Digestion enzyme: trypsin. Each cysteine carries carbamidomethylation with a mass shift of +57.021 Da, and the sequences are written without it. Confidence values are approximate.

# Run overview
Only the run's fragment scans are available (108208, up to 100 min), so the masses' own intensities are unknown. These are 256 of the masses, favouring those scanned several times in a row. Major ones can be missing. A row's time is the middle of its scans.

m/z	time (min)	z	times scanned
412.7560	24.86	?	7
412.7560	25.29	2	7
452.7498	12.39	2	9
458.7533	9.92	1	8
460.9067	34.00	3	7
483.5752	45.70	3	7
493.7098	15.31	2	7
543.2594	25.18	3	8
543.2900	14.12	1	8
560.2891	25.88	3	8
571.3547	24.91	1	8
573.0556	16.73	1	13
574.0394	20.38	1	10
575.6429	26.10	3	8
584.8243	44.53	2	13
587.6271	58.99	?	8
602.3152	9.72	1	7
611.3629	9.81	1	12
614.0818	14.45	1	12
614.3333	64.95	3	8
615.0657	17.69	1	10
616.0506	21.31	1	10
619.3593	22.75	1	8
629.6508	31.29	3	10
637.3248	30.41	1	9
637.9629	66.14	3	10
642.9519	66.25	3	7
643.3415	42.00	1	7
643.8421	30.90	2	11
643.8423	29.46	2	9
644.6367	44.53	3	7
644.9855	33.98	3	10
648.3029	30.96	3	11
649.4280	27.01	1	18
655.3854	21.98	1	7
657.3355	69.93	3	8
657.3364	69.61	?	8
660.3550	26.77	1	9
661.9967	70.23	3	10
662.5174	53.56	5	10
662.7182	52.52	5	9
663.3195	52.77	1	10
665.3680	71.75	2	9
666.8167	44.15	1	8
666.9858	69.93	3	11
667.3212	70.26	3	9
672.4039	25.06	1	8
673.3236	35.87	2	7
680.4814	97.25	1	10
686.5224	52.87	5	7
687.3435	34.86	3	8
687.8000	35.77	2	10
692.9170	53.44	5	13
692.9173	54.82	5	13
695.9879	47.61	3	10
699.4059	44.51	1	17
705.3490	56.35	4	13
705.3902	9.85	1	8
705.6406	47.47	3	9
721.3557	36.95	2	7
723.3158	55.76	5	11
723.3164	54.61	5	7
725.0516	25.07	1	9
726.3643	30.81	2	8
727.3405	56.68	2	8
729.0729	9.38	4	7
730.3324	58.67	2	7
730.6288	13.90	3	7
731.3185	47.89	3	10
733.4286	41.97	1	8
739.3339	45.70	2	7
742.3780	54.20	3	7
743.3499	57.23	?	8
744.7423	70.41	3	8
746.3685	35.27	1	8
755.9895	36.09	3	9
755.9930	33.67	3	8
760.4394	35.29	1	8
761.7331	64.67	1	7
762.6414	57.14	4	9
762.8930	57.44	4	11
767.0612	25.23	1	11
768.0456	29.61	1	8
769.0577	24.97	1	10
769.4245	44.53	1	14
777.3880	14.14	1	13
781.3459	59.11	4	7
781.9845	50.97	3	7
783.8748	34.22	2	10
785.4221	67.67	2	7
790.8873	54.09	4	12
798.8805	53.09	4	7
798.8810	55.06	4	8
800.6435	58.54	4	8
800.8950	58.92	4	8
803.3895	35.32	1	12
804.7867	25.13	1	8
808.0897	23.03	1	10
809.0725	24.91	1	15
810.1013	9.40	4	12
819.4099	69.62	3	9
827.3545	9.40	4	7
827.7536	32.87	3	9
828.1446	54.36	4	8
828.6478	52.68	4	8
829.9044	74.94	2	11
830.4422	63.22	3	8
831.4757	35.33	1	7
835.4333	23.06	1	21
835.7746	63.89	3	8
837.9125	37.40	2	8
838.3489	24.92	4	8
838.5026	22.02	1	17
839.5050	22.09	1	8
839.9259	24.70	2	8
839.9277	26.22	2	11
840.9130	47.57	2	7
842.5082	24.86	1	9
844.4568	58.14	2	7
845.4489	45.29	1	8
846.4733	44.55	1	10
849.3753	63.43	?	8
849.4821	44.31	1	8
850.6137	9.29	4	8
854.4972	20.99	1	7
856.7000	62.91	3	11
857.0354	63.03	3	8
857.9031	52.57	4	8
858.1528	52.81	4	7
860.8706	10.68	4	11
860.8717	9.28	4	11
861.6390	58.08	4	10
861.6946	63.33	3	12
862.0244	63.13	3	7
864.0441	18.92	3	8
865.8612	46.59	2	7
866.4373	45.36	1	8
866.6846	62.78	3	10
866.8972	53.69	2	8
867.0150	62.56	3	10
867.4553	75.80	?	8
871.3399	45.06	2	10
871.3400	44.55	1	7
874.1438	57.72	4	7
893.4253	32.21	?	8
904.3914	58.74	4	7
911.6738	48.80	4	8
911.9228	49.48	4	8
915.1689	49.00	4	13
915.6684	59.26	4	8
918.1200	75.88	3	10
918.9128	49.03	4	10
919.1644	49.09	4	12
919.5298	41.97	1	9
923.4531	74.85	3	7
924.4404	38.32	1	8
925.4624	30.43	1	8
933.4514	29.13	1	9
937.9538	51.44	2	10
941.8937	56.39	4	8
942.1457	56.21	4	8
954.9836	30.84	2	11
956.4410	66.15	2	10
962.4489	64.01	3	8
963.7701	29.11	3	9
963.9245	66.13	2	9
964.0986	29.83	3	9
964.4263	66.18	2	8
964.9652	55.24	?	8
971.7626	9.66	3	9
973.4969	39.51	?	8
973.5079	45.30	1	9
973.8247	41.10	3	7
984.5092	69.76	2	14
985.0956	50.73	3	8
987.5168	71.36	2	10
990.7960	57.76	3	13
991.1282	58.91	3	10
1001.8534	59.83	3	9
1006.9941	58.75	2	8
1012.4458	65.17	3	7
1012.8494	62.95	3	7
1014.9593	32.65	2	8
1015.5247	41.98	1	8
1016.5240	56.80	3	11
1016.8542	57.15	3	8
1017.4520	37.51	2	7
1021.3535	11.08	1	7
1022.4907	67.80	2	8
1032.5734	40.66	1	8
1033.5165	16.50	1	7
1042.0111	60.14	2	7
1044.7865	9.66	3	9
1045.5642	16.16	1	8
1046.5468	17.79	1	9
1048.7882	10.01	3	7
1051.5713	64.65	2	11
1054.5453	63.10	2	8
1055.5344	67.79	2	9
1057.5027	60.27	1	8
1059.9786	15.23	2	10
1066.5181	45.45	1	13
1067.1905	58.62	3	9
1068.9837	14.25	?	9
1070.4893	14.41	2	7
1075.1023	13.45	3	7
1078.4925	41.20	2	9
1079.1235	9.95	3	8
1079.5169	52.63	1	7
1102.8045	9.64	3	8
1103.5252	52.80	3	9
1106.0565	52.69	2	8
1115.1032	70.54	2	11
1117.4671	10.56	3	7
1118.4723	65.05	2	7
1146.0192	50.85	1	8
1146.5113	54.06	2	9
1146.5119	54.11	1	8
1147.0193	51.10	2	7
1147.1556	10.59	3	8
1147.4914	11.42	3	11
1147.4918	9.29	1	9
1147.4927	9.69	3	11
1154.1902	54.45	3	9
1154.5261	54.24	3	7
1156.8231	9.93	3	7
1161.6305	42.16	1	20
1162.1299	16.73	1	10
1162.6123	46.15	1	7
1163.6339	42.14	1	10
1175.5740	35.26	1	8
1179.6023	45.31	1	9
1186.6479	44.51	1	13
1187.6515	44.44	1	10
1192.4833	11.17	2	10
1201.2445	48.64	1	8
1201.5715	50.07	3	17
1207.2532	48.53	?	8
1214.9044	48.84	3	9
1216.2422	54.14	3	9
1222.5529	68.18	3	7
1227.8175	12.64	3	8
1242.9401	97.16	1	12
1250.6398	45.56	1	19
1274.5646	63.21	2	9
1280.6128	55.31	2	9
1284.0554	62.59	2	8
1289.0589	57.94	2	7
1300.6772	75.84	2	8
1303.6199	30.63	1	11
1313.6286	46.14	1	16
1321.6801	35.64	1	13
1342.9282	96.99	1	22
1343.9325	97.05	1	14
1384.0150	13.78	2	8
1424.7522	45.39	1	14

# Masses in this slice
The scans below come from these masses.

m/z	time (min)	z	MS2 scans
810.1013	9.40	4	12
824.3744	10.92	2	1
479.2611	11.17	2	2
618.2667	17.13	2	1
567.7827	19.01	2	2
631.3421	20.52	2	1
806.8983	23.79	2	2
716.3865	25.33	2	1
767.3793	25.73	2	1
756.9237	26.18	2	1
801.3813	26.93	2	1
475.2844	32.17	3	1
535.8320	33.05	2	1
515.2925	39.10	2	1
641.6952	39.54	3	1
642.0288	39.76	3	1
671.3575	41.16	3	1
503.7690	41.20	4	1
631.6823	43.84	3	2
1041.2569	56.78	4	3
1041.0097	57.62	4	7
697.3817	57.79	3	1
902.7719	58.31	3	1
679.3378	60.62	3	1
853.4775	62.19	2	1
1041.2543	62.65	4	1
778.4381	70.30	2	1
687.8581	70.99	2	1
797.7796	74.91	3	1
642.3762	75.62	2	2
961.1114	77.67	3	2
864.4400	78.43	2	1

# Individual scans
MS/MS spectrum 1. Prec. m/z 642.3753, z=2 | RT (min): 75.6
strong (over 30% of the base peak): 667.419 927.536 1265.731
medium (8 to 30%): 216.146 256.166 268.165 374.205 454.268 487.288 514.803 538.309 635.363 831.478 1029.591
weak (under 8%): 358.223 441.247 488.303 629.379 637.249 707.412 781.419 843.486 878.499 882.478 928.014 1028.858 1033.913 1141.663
Best hit: AALTPYILFFK
Certainty: very high
Other possibilities: nothing close
Matched peaks: 441.247: y3, 667.419: y5, 927.536: y7, 514.803: y8++, 1141.663: y9, 256.166: b3, 454.268: b5, 843.486: b8, 374.205: int PYI

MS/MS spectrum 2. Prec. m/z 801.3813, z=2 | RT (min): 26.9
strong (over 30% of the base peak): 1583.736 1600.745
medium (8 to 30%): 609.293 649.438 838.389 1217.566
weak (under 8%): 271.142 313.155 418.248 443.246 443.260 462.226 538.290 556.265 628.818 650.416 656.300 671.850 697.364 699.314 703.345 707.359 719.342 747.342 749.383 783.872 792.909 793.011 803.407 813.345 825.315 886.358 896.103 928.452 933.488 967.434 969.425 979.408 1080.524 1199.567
Best hit: QQQHLEMMSSLNR
Certainty: high
Other possibilities: nothing close
Matched peaks: 707.359: y6, 838.389: y7, 967.434: y8, 1080.524: y9, 1217.566: y10, 609.293: y10++, 1199.567: y10-H2O, 747.342: b6-NH3

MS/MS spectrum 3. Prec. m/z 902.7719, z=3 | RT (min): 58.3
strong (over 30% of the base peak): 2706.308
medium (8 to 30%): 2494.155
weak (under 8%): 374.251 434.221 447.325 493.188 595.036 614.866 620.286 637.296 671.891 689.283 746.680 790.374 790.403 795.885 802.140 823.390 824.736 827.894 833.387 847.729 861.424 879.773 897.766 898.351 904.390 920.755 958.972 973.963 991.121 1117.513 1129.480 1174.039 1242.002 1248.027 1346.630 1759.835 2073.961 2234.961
Best hit: VLFLCQGESSTGTHQSLAGLGEVCR
Certainty: high
Other possibilities: nothing close
Matched peaks: 434.221: y3, 620.286: y5, 790.374: y7, 861.424: y8, 1759.835: y17, 2073.961: y20, 1117.513: y21++, 1174.039: y22++, 2494.155: y23, 823.390: b15++, 958.972: b18++, 827.894: y16-H2O++, 2706.308: parent

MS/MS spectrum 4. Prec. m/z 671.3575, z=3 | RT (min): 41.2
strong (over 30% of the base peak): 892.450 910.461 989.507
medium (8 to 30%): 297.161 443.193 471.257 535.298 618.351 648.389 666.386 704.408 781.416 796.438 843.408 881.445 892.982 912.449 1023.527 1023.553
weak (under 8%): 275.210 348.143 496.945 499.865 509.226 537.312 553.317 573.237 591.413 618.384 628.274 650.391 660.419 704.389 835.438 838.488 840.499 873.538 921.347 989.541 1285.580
Best hit: EVRPALEDLPGMSAEAAKK
Certainty: high
Other possibilities: nothing close
Matched peaks: 275.210: y2, 704.389: y7, 835.438: y8, 892.450: y9, 989.507: y10, 553.317: b5, 666.386: b6, 910.461: b8, 1023.553: b9, 535.298: b5-H2O, 648.389: b6-H2O, 573.237: int PGMSAE

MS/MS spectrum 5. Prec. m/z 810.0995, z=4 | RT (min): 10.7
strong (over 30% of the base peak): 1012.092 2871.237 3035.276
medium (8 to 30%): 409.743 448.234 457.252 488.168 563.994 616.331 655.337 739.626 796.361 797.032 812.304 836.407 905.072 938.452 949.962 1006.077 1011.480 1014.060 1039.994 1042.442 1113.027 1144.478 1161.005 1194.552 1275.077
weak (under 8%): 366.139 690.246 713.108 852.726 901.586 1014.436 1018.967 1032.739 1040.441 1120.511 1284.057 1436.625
Best hit: not identified

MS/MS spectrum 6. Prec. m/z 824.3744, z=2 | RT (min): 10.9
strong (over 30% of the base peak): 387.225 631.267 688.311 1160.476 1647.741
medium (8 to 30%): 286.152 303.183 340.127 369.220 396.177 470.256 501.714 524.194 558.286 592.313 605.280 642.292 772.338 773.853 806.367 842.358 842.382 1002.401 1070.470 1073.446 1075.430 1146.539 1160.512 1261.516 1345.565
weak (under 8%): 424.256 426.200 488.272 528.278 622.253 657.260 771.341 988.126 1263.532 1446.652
Best hit: TTALTSACAEHSDQR
Certainty: very high
Other possibilities: nothing close
Matched peaks: 303.183: y2, 642.292: y5, 771.341: y6, 842.382: y7, 1002.401: y8, 501.714: y8++, 1073.446: y9, 1160.476: y10, 1261.516: y11, 631.267: y11++, 773.853: y14++, 387.225: b4, 488.272: b5, 806.367: b8, 1345.565: b13, 286.152: y2-NH3, 622.253: y11-H2O++, 369.220: b4-H2O, 470.256: b5-H2O, 1647.741: parent, 340.127: int HSD

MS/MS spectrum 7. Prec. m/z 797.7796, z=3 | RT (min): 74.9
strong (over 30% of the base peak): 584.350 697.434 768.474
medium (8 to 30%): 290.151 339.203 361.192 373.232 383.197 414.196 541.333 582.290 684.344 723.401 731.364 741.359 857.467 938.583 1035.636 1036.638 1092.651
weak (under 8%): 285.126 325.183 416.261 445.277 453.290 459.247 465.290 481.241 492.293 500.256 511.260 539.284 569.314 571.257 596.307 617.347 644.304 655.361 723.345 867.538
Best hit: AFAAVGVDPAIMGVGPAVAIPAAVAR
Certainty: high
Other possibilities: nothing close
Matched peaks: 416.261: y4, 584.350: y6, 697.434: y7, 768.474: y8, 867.538: y9, 938.583: y10, 1035.636: y11, 1092.651: y12, 290.151: b3, 361.192: b4, 731.364: b8, 339.203: int PAVA, 569.314: int PAIMGV, 1036.638: y11 13C

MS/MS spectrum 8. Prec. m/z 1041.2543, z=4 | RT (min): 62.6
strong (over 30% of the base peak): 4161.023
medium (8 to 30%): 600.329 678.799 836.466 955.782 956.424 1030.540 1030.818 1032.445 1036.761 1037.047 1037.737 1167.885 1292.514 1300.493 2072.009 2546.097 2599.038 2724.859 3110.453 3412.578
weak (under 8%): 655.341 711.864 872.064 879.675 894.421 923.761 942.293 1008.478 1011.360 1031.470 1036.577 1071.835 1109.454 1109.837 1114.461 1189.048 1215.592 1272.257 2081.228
Best hit: VQWKVDN[Deamidated]ALQSGNSQESVTEQDSKDSTYSLSSTLTLSK
Certainty: very low
Other possibilities: VQWKVDNALQSGN[Deamidated]SQESVTEQDSKDSTYSLSSTLTLSK (very low); VQWKVDNALQSGNSQESVTEQDSKDSTYSLSSTLTLSK at M+1 (very low); VQWKVDNALQ[Deamidated]SGNSQESVTEQDSKDSTYSLSSTLTLSK (very low)
Matched peaks under the best match: 836.466: y8, 1036.577: y10, 600.329: y11++, 1071.835: b29+++, 2072.009: y19-H2O, 655.341: b12-H2O++, 1036.761: parent-H2O++++

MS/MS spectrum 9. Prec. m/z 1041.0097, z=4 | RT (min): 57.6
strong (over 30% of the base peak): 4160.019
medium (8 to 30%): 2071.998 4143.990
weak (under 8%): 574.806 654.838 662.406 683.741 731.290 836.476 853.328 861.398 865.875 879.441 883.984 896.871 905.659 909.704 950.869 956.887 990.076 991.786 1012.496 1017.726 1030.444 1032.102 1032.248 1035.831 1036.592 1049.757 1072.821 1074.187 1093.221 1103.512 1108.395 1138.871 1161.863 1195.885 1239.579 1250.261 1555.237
Best hit: VQWKVDNALQSGNSQESVTEQDSKDSTYSLSSTLTLSK
Certainty: low
Other possibilities: nothing close
Matched peaks: 662.406: y6, 836.476: y8, 1036.592: y10, 1074.187: y30+++, 2071.998: b19, 654.838: b12-H2O++

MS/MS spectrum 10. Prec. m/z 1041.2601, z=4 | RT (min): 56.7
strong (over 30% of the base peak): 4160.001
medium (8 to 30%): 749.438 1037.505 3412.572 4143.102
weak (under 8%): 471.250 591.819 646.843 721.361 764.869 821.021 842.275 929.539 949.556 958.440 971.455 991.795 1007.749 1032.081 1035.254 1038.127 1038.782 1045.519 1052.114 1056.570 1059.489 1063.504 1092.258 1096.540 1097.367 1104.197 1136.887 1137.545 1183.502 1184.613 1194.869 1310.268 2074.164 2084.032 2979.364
Best hit: VQWKVDNALQSGN[Deamidated]SQESVTEQDSKDSTYSLSSTLTLSK
Certainty: very low
Other possibilities: VQWKVDNALQSGNSQESVTEQDSKDSTYSLSSTLTLSK at M+1 (very low)
Matched peaks under the best match: 749.438: y7, 949.556: y9, 1045.519: y19++, 471.250: b8++, 591.819: b10++, 721.361: b13++, 764.869: b14++, 1310.268: b36+++

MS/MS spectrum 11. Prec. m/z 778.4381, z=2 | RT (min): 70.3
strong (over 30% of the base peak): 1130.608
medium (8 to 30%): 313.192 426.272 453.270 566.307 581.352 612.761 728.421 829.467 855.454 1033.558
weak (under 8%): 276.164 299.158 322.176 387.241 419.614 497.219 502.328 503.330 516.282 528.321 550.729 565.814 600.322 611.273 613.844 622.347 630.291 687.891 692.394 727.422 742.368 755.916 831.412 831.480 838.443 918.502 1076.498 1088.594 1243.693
Best hit: ALQLPGFTPELIEK
Certainty: high
Other possibilities: nothing close
Matched peaks: 502.328: y4, 728.421: y6, 829.467: y7, 1033.558: y9, 1130.608: y10, 565.814: y10++, 1243.693: y11, 622.347: y11++, 313.192: b3, 426.272: b4, 727.422: b7, 613.844: y11-NH3++, 453.270: int PELI

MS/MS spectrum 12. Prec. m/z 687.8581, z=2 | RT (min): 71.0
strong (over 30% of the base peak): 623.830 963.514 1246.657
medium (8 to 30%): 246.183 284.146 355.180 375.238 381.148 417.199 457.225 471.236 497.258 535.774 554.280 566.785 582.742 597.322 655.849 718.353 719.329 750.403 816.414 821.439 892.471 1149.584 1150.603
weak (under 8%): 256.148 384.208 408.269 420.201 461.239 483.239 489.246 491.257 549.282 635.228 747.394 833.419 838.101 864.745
Best hit: GAPWAAAFLEDVK
Certainty: very high
Other possibilities: nothing close
Matched peaks: 246.183: y2, 750.403: y6, 821.439: y7, 892.471: y8, 963.514: y9, 1149.584: y10, 1246.657: y11, 623.830: y11++, 483.239: b5, 554.280: b6, 566.785: y10-NH3++, 355.180: int APW, 461.239: int AFLE

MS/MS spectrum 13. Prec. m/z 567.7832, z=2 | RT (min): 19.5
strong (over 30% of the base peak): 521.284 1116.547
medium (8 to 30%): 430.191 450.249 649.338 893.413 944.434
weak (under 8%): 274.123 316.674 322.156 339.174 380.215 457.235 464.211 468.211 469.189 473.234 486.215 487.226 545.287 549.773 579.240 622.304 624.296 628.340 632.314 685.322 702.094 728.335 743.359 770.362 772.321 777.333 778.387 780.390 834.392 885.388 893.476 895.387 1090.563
Best hit: QLDEQAAGFR
Certainty: very high
Other possibilities: nothing close
Matched peaks: 450.249: y4, 521.284: y5, 649.338: y6, 778.387: y7, 893.413: y8, 486.215: b4, 685.322: b6, 632.314: y6-NH3, 468.211: b4-H2O, 469.189: b4-NH3

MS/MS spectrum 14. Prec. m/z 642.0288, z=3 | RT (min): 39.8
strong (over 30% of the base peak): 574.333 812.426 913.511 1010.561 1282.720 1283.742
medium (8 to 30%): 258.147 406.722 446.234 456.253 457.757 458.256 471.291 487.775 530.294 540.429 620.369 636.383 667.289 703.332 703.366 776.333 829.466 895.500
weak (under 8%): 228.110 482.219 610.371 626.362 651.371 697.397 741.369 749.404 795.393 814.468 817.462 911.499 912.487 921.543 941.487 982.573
Best hit: IRGEVAADVVPLEKDVGR at M+1
Certainty: very high
Other possibilities: nothing close
Matched peaks: 446.234: y4, 574.333: y5, 703.366: y6, 913.511: y8, 456.253: b4, 626.362: b6, 697.397: b7, 812.426: b8, 406.722: b8++, 911.499: b9, 1010.561: b10, 895.500: y8-H2O, 795.393: b8-NH3, 982.573: a10, 258.147: int EK

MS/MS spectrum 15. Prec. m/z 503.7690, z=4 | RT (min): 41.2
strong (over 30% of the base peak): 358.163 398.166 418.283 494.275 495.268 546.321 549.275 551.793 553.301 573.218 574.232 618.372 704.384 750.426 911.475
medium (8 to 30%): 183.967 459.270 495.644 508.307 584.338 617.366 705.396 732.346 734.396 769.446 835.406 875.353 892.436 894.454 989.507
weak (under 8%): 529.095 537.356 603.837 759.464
Best hit: EVRPALEDLPGMSAEAAKK
Certainty: high
Other possibilities: nothing close
Matched peaks: 546.321: y5, 617.366: y6, 704.384: y7, 989.507: y10, 551.793: y11++, 553.301: b5, 892.436: b8-H2O

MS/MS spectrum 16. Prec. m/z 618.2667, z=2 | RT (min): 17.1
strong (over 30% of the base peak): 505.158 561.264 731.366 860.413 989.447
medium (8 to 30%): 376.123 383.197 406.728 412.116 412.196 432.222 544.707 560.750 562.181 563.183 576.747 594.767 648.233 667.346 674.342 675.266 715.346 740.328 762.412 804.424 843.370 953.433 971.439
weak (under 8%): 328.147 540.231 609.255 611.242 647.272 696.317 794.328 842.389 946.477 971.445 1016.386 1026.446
Best hit: DMEEGLEQER
Certainty: very high
Other possibilities: nothing close
Matched peaks: 432.222: y3, 561.264: y4, 674.342: y5, 731.366: y6, 860.413: y7, 989.447: y8, 560.750: y9++, 376.123: b3, 505.158: b4, 562.181: b5, 675.266: b6, 842.389: y7-H2O, 843.370: y7-NH3, 971.445: y8-H2O, 647.272: a6, 609.255: parent-H2O++

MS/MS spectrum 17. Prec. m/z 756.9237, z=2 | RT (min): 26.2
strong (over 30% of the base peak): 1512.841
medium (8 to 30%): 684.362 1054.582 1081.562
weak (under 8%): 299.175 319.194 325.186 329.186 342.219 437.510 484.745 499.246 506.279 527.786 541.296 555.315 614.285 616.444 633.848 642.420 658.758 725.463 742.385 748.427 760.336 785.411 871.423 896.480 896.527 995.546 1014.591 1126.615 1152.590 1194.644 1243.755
Best hit: AGAAVEDRTPLLATK
Certainty: moderate
Other possibilities: nothing close
Matched peaks: 319.194: y3, 642.420: y6, 1014.591: y9, 499.246: b6, 614.285: b7, 871.423: b9, 484.745: b10++, 1081.562: b11, 541.296: b11++, 1194.644: b12, 725.463: y7-H2O, 1126.615: y10-NH3, 1512.841: parent

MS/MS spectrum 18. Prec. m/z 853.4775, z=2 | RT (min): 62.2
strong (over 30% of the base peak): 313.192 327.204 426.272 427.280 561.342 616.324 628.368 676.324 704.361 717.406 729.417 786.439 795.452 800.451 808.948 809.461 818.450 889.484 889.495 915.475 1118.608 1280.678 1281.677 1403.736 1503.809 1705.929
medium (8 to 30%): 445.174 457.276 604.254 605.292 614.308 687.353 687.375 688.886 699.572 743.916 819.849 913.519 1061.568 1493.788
Best hit: IVGGVYDLATGKVTEIA
Certainty: very high
Other possibilities: nothing close
Matched peaks: 717.406: y7, 889.495: y9, 1280.678: y12, 1493.788: y15, 327.204: b4, 426.272: b5, 704.361: b7, 1503.809: b15, 808.948: b16++, 800.451: y8-H2O, 1705.929: parent, 1281.677: y12 13C

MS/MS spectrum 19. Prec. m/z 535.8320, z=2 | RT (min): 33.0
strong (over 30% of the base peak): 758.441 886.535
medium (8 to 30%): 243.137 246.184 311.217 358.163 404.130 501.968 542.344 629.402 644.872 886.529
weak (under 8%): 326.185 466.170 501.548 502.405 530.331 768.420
Best hit: ALKEVELLR
Certainty: very high
Other possibilities: nothing close
Matched peaks: 530.331: y4, 629.402: y5, 758.441: y6, 886.535: y7, 358.163: int EVE

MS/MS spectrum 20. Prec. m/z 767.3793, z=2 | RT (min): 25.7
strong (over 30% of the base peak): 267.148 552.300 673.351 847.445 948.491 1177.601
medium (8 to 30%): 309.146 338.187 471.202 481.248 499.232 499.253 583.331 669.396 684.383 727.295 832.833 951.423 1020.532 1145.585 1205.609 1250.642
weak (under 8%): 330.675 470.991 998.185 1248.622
Best hit: GMPAGTATYTLTGHR
Certainty: very high
Other possibilities: nothing close
Matched peaks: 583.331: y5, 684.383: y6, 847.445: y7, 948.491: y8, 1177.601: y11, 1248.622: y12, 673.351: y13++, 951.423: b10, 499.253: int PAGTAT

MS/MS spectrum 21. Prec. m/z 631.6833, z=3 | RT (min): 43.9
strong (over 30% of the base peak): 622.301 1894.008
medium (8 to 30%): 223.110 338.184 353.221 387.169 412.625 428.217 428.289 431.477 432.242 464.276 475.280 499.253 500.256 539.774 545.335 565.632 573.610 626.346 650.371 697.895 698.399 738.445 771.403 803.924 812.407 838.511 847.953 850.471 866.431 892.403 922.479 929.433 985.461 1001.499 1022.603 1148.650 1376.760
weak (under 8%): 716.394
Best hit: KASPDPEGLAPLLEGSRR
Certainty: low
Other possibilities: nothing close
Matched peaks: 475.280: y4, 464.276: y8++, 697.895: y13++, 803.924: y15++, 499.253: b5, 1376.760: y13-H2O, 698.399: y13++ 13C

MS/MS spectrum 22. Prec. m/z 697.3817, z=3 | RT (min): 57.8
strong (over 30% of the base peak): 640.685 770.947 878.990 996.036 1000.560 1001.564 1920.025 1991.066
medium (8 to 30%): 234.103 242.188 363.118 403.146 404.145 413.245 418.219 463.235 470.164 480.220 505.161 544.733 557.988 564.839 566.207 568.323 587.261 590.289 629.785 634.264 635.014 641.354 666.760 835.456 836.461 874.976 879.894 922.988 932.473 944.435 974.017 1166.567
Best hit: VAYSEADLLKPAAIRDMVK
Certainty: high
Other possibilities: nothing close
Matched peaks: 1000.560: y9, 564.839: y10++, 770.947: y14++, 878.990: y16++, 1920.025: y17, 640.685: y17+++, 1991.066: y18, 996.036: y18++, 922.988: b17++, 242.188: int LK, 403.146: int SEAD, 1001.564: y9 13C

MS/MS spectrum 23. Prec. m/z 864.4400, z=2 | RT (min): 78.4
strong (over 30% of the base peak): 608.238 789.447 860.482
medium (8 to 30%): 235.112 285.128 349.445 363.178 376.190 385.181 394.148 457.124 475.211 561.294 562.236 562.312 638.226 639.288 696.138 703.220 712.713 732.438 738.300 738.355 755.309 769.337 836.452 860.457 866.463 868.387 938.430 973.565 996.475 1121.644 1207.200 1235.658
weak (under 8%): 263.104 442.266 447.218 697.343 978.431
Best hit: N[Deamidated]FMVDFLAGGLSAAVSK
Certainty: very high
Other possibilities: nothing close
Matched peaks: 562.312: y6, 732.438: y8, 789.447: y9, 860.482: y10, 973.565: y11, 1235.658: y13, 263.104: b2, 394.148: b3, 608.238: b5, 755.309: b6, 868.387: b7, 978.431: b9-H2O, 235.112: a2

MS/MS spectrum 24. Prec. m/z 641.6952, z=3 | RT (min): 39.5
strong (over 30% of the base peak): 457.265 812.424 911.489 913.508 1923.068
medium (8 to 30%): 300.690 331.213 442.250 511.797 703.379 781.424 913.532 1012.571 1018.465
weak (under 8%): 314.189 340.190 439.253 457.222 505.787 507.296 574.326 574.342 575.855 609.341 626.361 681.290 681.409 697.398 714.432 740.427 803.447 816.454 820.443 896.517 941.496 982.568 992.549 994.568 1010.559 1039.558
Best hit: IRGEVAADVVPLEKDVGR
Certainty: very high
Other possibilities: nothing close
Matched peaks: 331.213: y3, 574.326: y5, 703.379: y6, 816.454: y7, 913.508: y8, 457.265: y8++, 1012.571: y9, 626.361: b6, 697.398: b7, 812.424: b8, 911.489: b9, 1010.559: b10, 505.787: b10++, 994.568: y9-H2O, 609.341: b6-NH3, 992.549: b10-H2O, 982.568: a10, 1923.068: parent, 439.253: int VPLE

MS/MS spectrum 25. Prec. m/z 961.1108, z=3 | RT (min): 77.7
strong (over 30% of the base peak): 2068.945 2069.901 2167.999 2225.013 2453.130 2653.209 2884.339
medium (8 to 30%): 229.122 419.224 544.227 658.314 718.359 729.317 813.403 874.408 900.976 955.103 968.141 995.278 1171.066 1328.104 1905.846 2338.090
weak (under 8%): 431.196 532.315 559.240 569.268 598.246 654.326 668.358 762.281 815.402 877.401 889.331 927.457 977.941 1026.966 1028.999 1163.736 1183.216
Best hit: VEAEDVGVYYCAN[Deamidated]LQELPYTFGGGTK
Certainty: very low
Other possibilities: VEAEDVGVYYCANLQ[Deamidated]ELPYTFGGGTK (very low)
Matched peaks under the best match: 419.224: y5, 927.457: y9, 2338.090: y21, 2453.130: y22, 2653.209: y24, 544.227: b5, 955.103: parent-H2O+++

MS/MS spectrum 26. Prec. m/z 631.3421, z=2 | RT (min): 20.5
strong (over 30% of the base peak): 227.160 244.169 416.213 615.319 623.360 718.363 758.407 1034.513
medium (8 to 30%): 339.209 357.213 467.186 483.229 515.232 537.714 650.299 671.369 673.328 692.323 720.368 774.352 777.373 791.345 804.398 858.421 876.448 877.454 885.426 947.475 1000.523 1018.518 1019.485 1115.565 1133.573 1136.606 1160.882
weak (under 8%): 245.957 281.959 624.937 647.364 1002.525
Best hit: KVEFSEGVAAPK
Certainty: very high
Other possibilities: nothing close
Matched peaks: 244.169: y2, 671.369: y7, 758.407: y8, 1034.513: y10, 1133.573: y11, 357.213: b3, 720.368: b6, 777.373: b7, 876.448: b8, 947.475: b9, 1018.518: b10, 1115.565: b11, 339.209: b3-H2O, 858.421: b8-H2O, 1000.523: b10-H2O

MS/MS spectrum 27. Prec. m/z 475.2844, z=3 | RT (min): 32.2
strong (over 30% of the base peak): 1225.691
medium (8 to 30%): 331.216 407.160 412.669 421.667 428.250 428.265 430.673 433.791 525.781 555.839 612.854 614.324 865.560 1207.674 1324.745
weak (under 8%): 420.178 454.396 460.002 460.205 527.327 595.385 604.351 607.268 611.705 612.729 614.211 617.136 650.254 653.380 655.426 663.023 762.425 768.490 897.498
Best hit: VVNTGSPIKVPVGR at M+1
Certainty: moderate
Other possibilities: VVN[Deamidated]TGSPIKVPVGR (very low)
Matched peaks under the best match: 428.265: y4, 527.327: y5, 655.426: y6, 865.560: y8, 555.839: y11++, 612.854: y12++, 1207.674: y12-NH3, 604.351: y12-NH3++, 653.380: y13-H2O++

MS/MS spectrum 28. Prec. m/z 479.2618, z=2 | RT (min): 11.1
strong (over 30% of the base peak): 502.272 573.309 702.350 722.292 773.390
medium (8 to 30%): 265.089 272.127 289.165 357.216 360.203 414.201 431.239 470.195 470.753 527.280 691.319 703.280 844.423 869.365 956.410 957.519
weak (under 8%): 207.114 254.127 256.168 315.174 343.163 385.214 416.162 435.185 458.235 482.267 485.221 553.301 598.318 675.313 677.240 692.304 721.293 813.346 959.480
Best hit: LAAEAAAAGGR
Certainty: very high
Other possibilities: nothing close
Matched peaks: 289.165: y3, 360.203: y4, 431.239: y5, 502.272: y6, 573.309: y7, 702.350: y8, 773.390: y9, 844.423: y10, 256.168: b3, 385.214: b4, 527.280: b6, 598.318: b7, 343.163: y8-NH3++, 414.201: y10-NH3++, 470.753: parent-NH3++

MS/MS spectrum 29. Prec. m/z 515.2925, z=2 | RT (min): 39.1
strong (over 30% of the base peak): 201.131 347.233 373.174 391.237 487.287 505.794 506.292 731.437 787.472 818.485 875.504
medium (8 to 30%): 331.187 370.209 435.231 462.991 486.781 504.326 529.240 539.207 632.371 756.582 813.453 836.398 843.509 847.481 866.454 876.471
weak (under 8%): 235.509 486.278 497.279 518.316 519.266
Best hit: GPGSVQLMLK
Certainty: very high
Other possibilities: nothing close
Matched peaks: 391.237: y3, 504.326: y4, 632.371: y5, 731.437: y6, 818.485: y7, 875.504: y8, 486.781: y9++, 487.287: y4-NH3, 866.454: b9-NH3, 506.292: parent-H2O++, 486.278: int QLML

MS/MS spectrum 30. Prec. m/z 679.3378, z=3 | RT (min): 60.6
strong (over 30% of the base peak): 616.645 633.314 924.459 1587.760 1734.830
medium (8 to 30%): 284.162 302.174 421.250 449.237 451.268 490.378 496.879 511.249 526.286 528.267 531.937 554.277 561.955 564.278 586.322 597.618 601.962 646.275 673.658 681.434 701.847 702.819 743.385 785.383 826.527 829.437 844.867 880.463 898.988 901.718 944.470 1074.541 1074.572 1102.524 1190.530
Best hit: TSIFWN[Deamidated]DVKDPVSIEER
Certainty: high
Other possibilities: nothing close
Matched peaks: 633.314: y5, 829.437: y7, 944.470: y8, 586.322: y10++, 1587.760: y13, 1734.830: y14, 924.459: y15++, 616.645: y15+++, 302.174: b3, 449.237: b4, 528.267: y9-NH3++, 785.383: y13-H2O++, 284.162: b3-H2O, 1190.530: b10-NH3, 673.658: parent-NH3+++, 526.286: int PVSIE

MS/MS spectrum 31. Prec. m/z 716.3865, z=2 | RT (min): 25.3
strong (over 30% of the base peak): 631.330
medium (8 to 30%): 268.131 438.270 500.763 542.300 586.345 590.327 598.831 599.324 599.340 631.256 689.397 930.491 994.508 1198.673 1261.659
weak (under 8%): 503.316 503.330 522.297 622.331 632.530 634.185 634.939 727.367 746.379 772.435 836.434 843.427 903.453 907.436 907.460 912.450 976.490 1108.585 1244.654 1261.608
Best hit: AVPGLSAM[Oxidation]ADKLSR
Certainty: high
Other possibilities: nothing close
Matched peaks: 503.330: y4, 689.397: y6, 836.434: y7, 907.460: y8, 994.508: y9, 1261.659: y12, 631.330: y12++, 438.270: b5, 772.435: y7-CH4SO, 976.490: y9-H2O, 1244.654: y12-NH3, 622.331: y12-H2O++

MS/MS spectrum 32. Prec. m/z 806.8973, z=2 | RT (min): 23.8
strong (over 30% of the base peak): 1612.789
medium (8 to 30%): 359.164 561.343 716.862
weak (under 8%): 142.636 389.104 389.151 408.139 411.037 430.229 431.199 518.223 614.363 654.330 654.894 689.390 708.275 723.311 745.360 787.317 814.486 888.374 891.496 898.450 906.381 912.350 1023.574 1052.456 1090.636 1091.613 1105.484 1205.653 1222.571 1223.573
Best hit: YEDDKATTQVALMK
Certainty: high
Other possibilities: nothing close
Matched peaks: 561.343: y5, 689.390: y6, 891.496: y8, 1090.636: y10, 1205.653: y11, 408.139: b3, 1052.456: b9, 1222.571: b11, 716.862: y13-NH3++, 906.381: b8-H2O, 518.223: b9-NH3++, 1612.789: parent, 430.229: int TTQV, 1223.573: b11 13C

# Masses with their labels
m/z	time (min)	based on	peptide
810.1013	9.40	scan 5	no label
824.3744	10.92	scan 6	TTALTSACAEHSDQR
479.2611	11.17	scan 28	LAAEAAAAGGR
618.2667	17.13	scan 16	DMEEGLEQER
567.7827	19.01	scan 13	QLDEQAAGFR
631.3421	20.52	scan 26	KVEFSEGVAAPK
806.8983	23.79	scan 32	YEDDKATTQVALMK
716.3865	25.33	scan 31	AVPGLSAM[Oxidation]ADKLSR
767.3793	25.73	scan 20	GMPAGTATYTLTGHR
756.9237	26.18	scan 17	AGAAVEDRTPLLATK (uncertain)
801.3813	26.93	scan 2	QQQHLEMMSSLNR
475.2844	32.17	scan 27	VVNTGSPIKVPVGR at M+1 (uncertain)
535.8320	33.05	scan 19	ALKEVELLR
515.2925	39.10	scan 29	GPGSVQLMLK
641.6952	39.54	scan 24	IRGEVAADVVPLEKDVGR
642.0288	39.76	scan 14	IRGEVAADVVPLEKDVGR at M+1
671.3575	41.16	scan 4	EVRPALEDLPGMSAEAAKK
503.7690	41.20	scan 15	EVRPALEDLPGMSAEAAKK
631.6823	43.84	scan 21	KASPDPEGLAPLLEGSRR (uncertain)
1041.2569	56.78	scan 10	VQWKVDNALQSGN[Deamidated]SQESVTEQDSKDSTYSLSSTLTLSK (only a guess)
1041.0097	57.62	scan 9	VQWKVDNALQSGNSQESVTEQDSKDSTYSLSSTLTLSK (uncertain)
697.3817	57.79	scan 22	VAYSEADLLKPAAIRDMVK
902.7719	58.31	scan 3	VLFLCQGESSTGTHQSLAGLGEVCR
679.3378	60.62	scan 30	TSIFWN[Deamidated]DVKDPVSIEER
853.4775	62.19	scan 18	IVGGVYDLATGKVTEIA
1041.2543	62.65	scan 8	VQWKVDN[Deamidated]ALQSGNSQESVTEQDSKDSTYSLSSTLTLSK (only a guess)
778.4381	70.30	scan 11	ALQLPGFTPELIEK
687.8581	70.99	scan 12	GAPWAAAFLEDVK
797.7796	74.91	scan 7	AFAAVGVDPAIMGVGPAVAIPAAVAR
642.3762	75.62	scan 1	AALTPYILFFK
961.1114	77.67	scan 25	VEAEDVGVYYCAN[Deamidated]LQELPYTFGGGTK (only a guess)
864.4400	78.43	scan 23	N[Deamidated]FMVDFLAGGLSAAVSK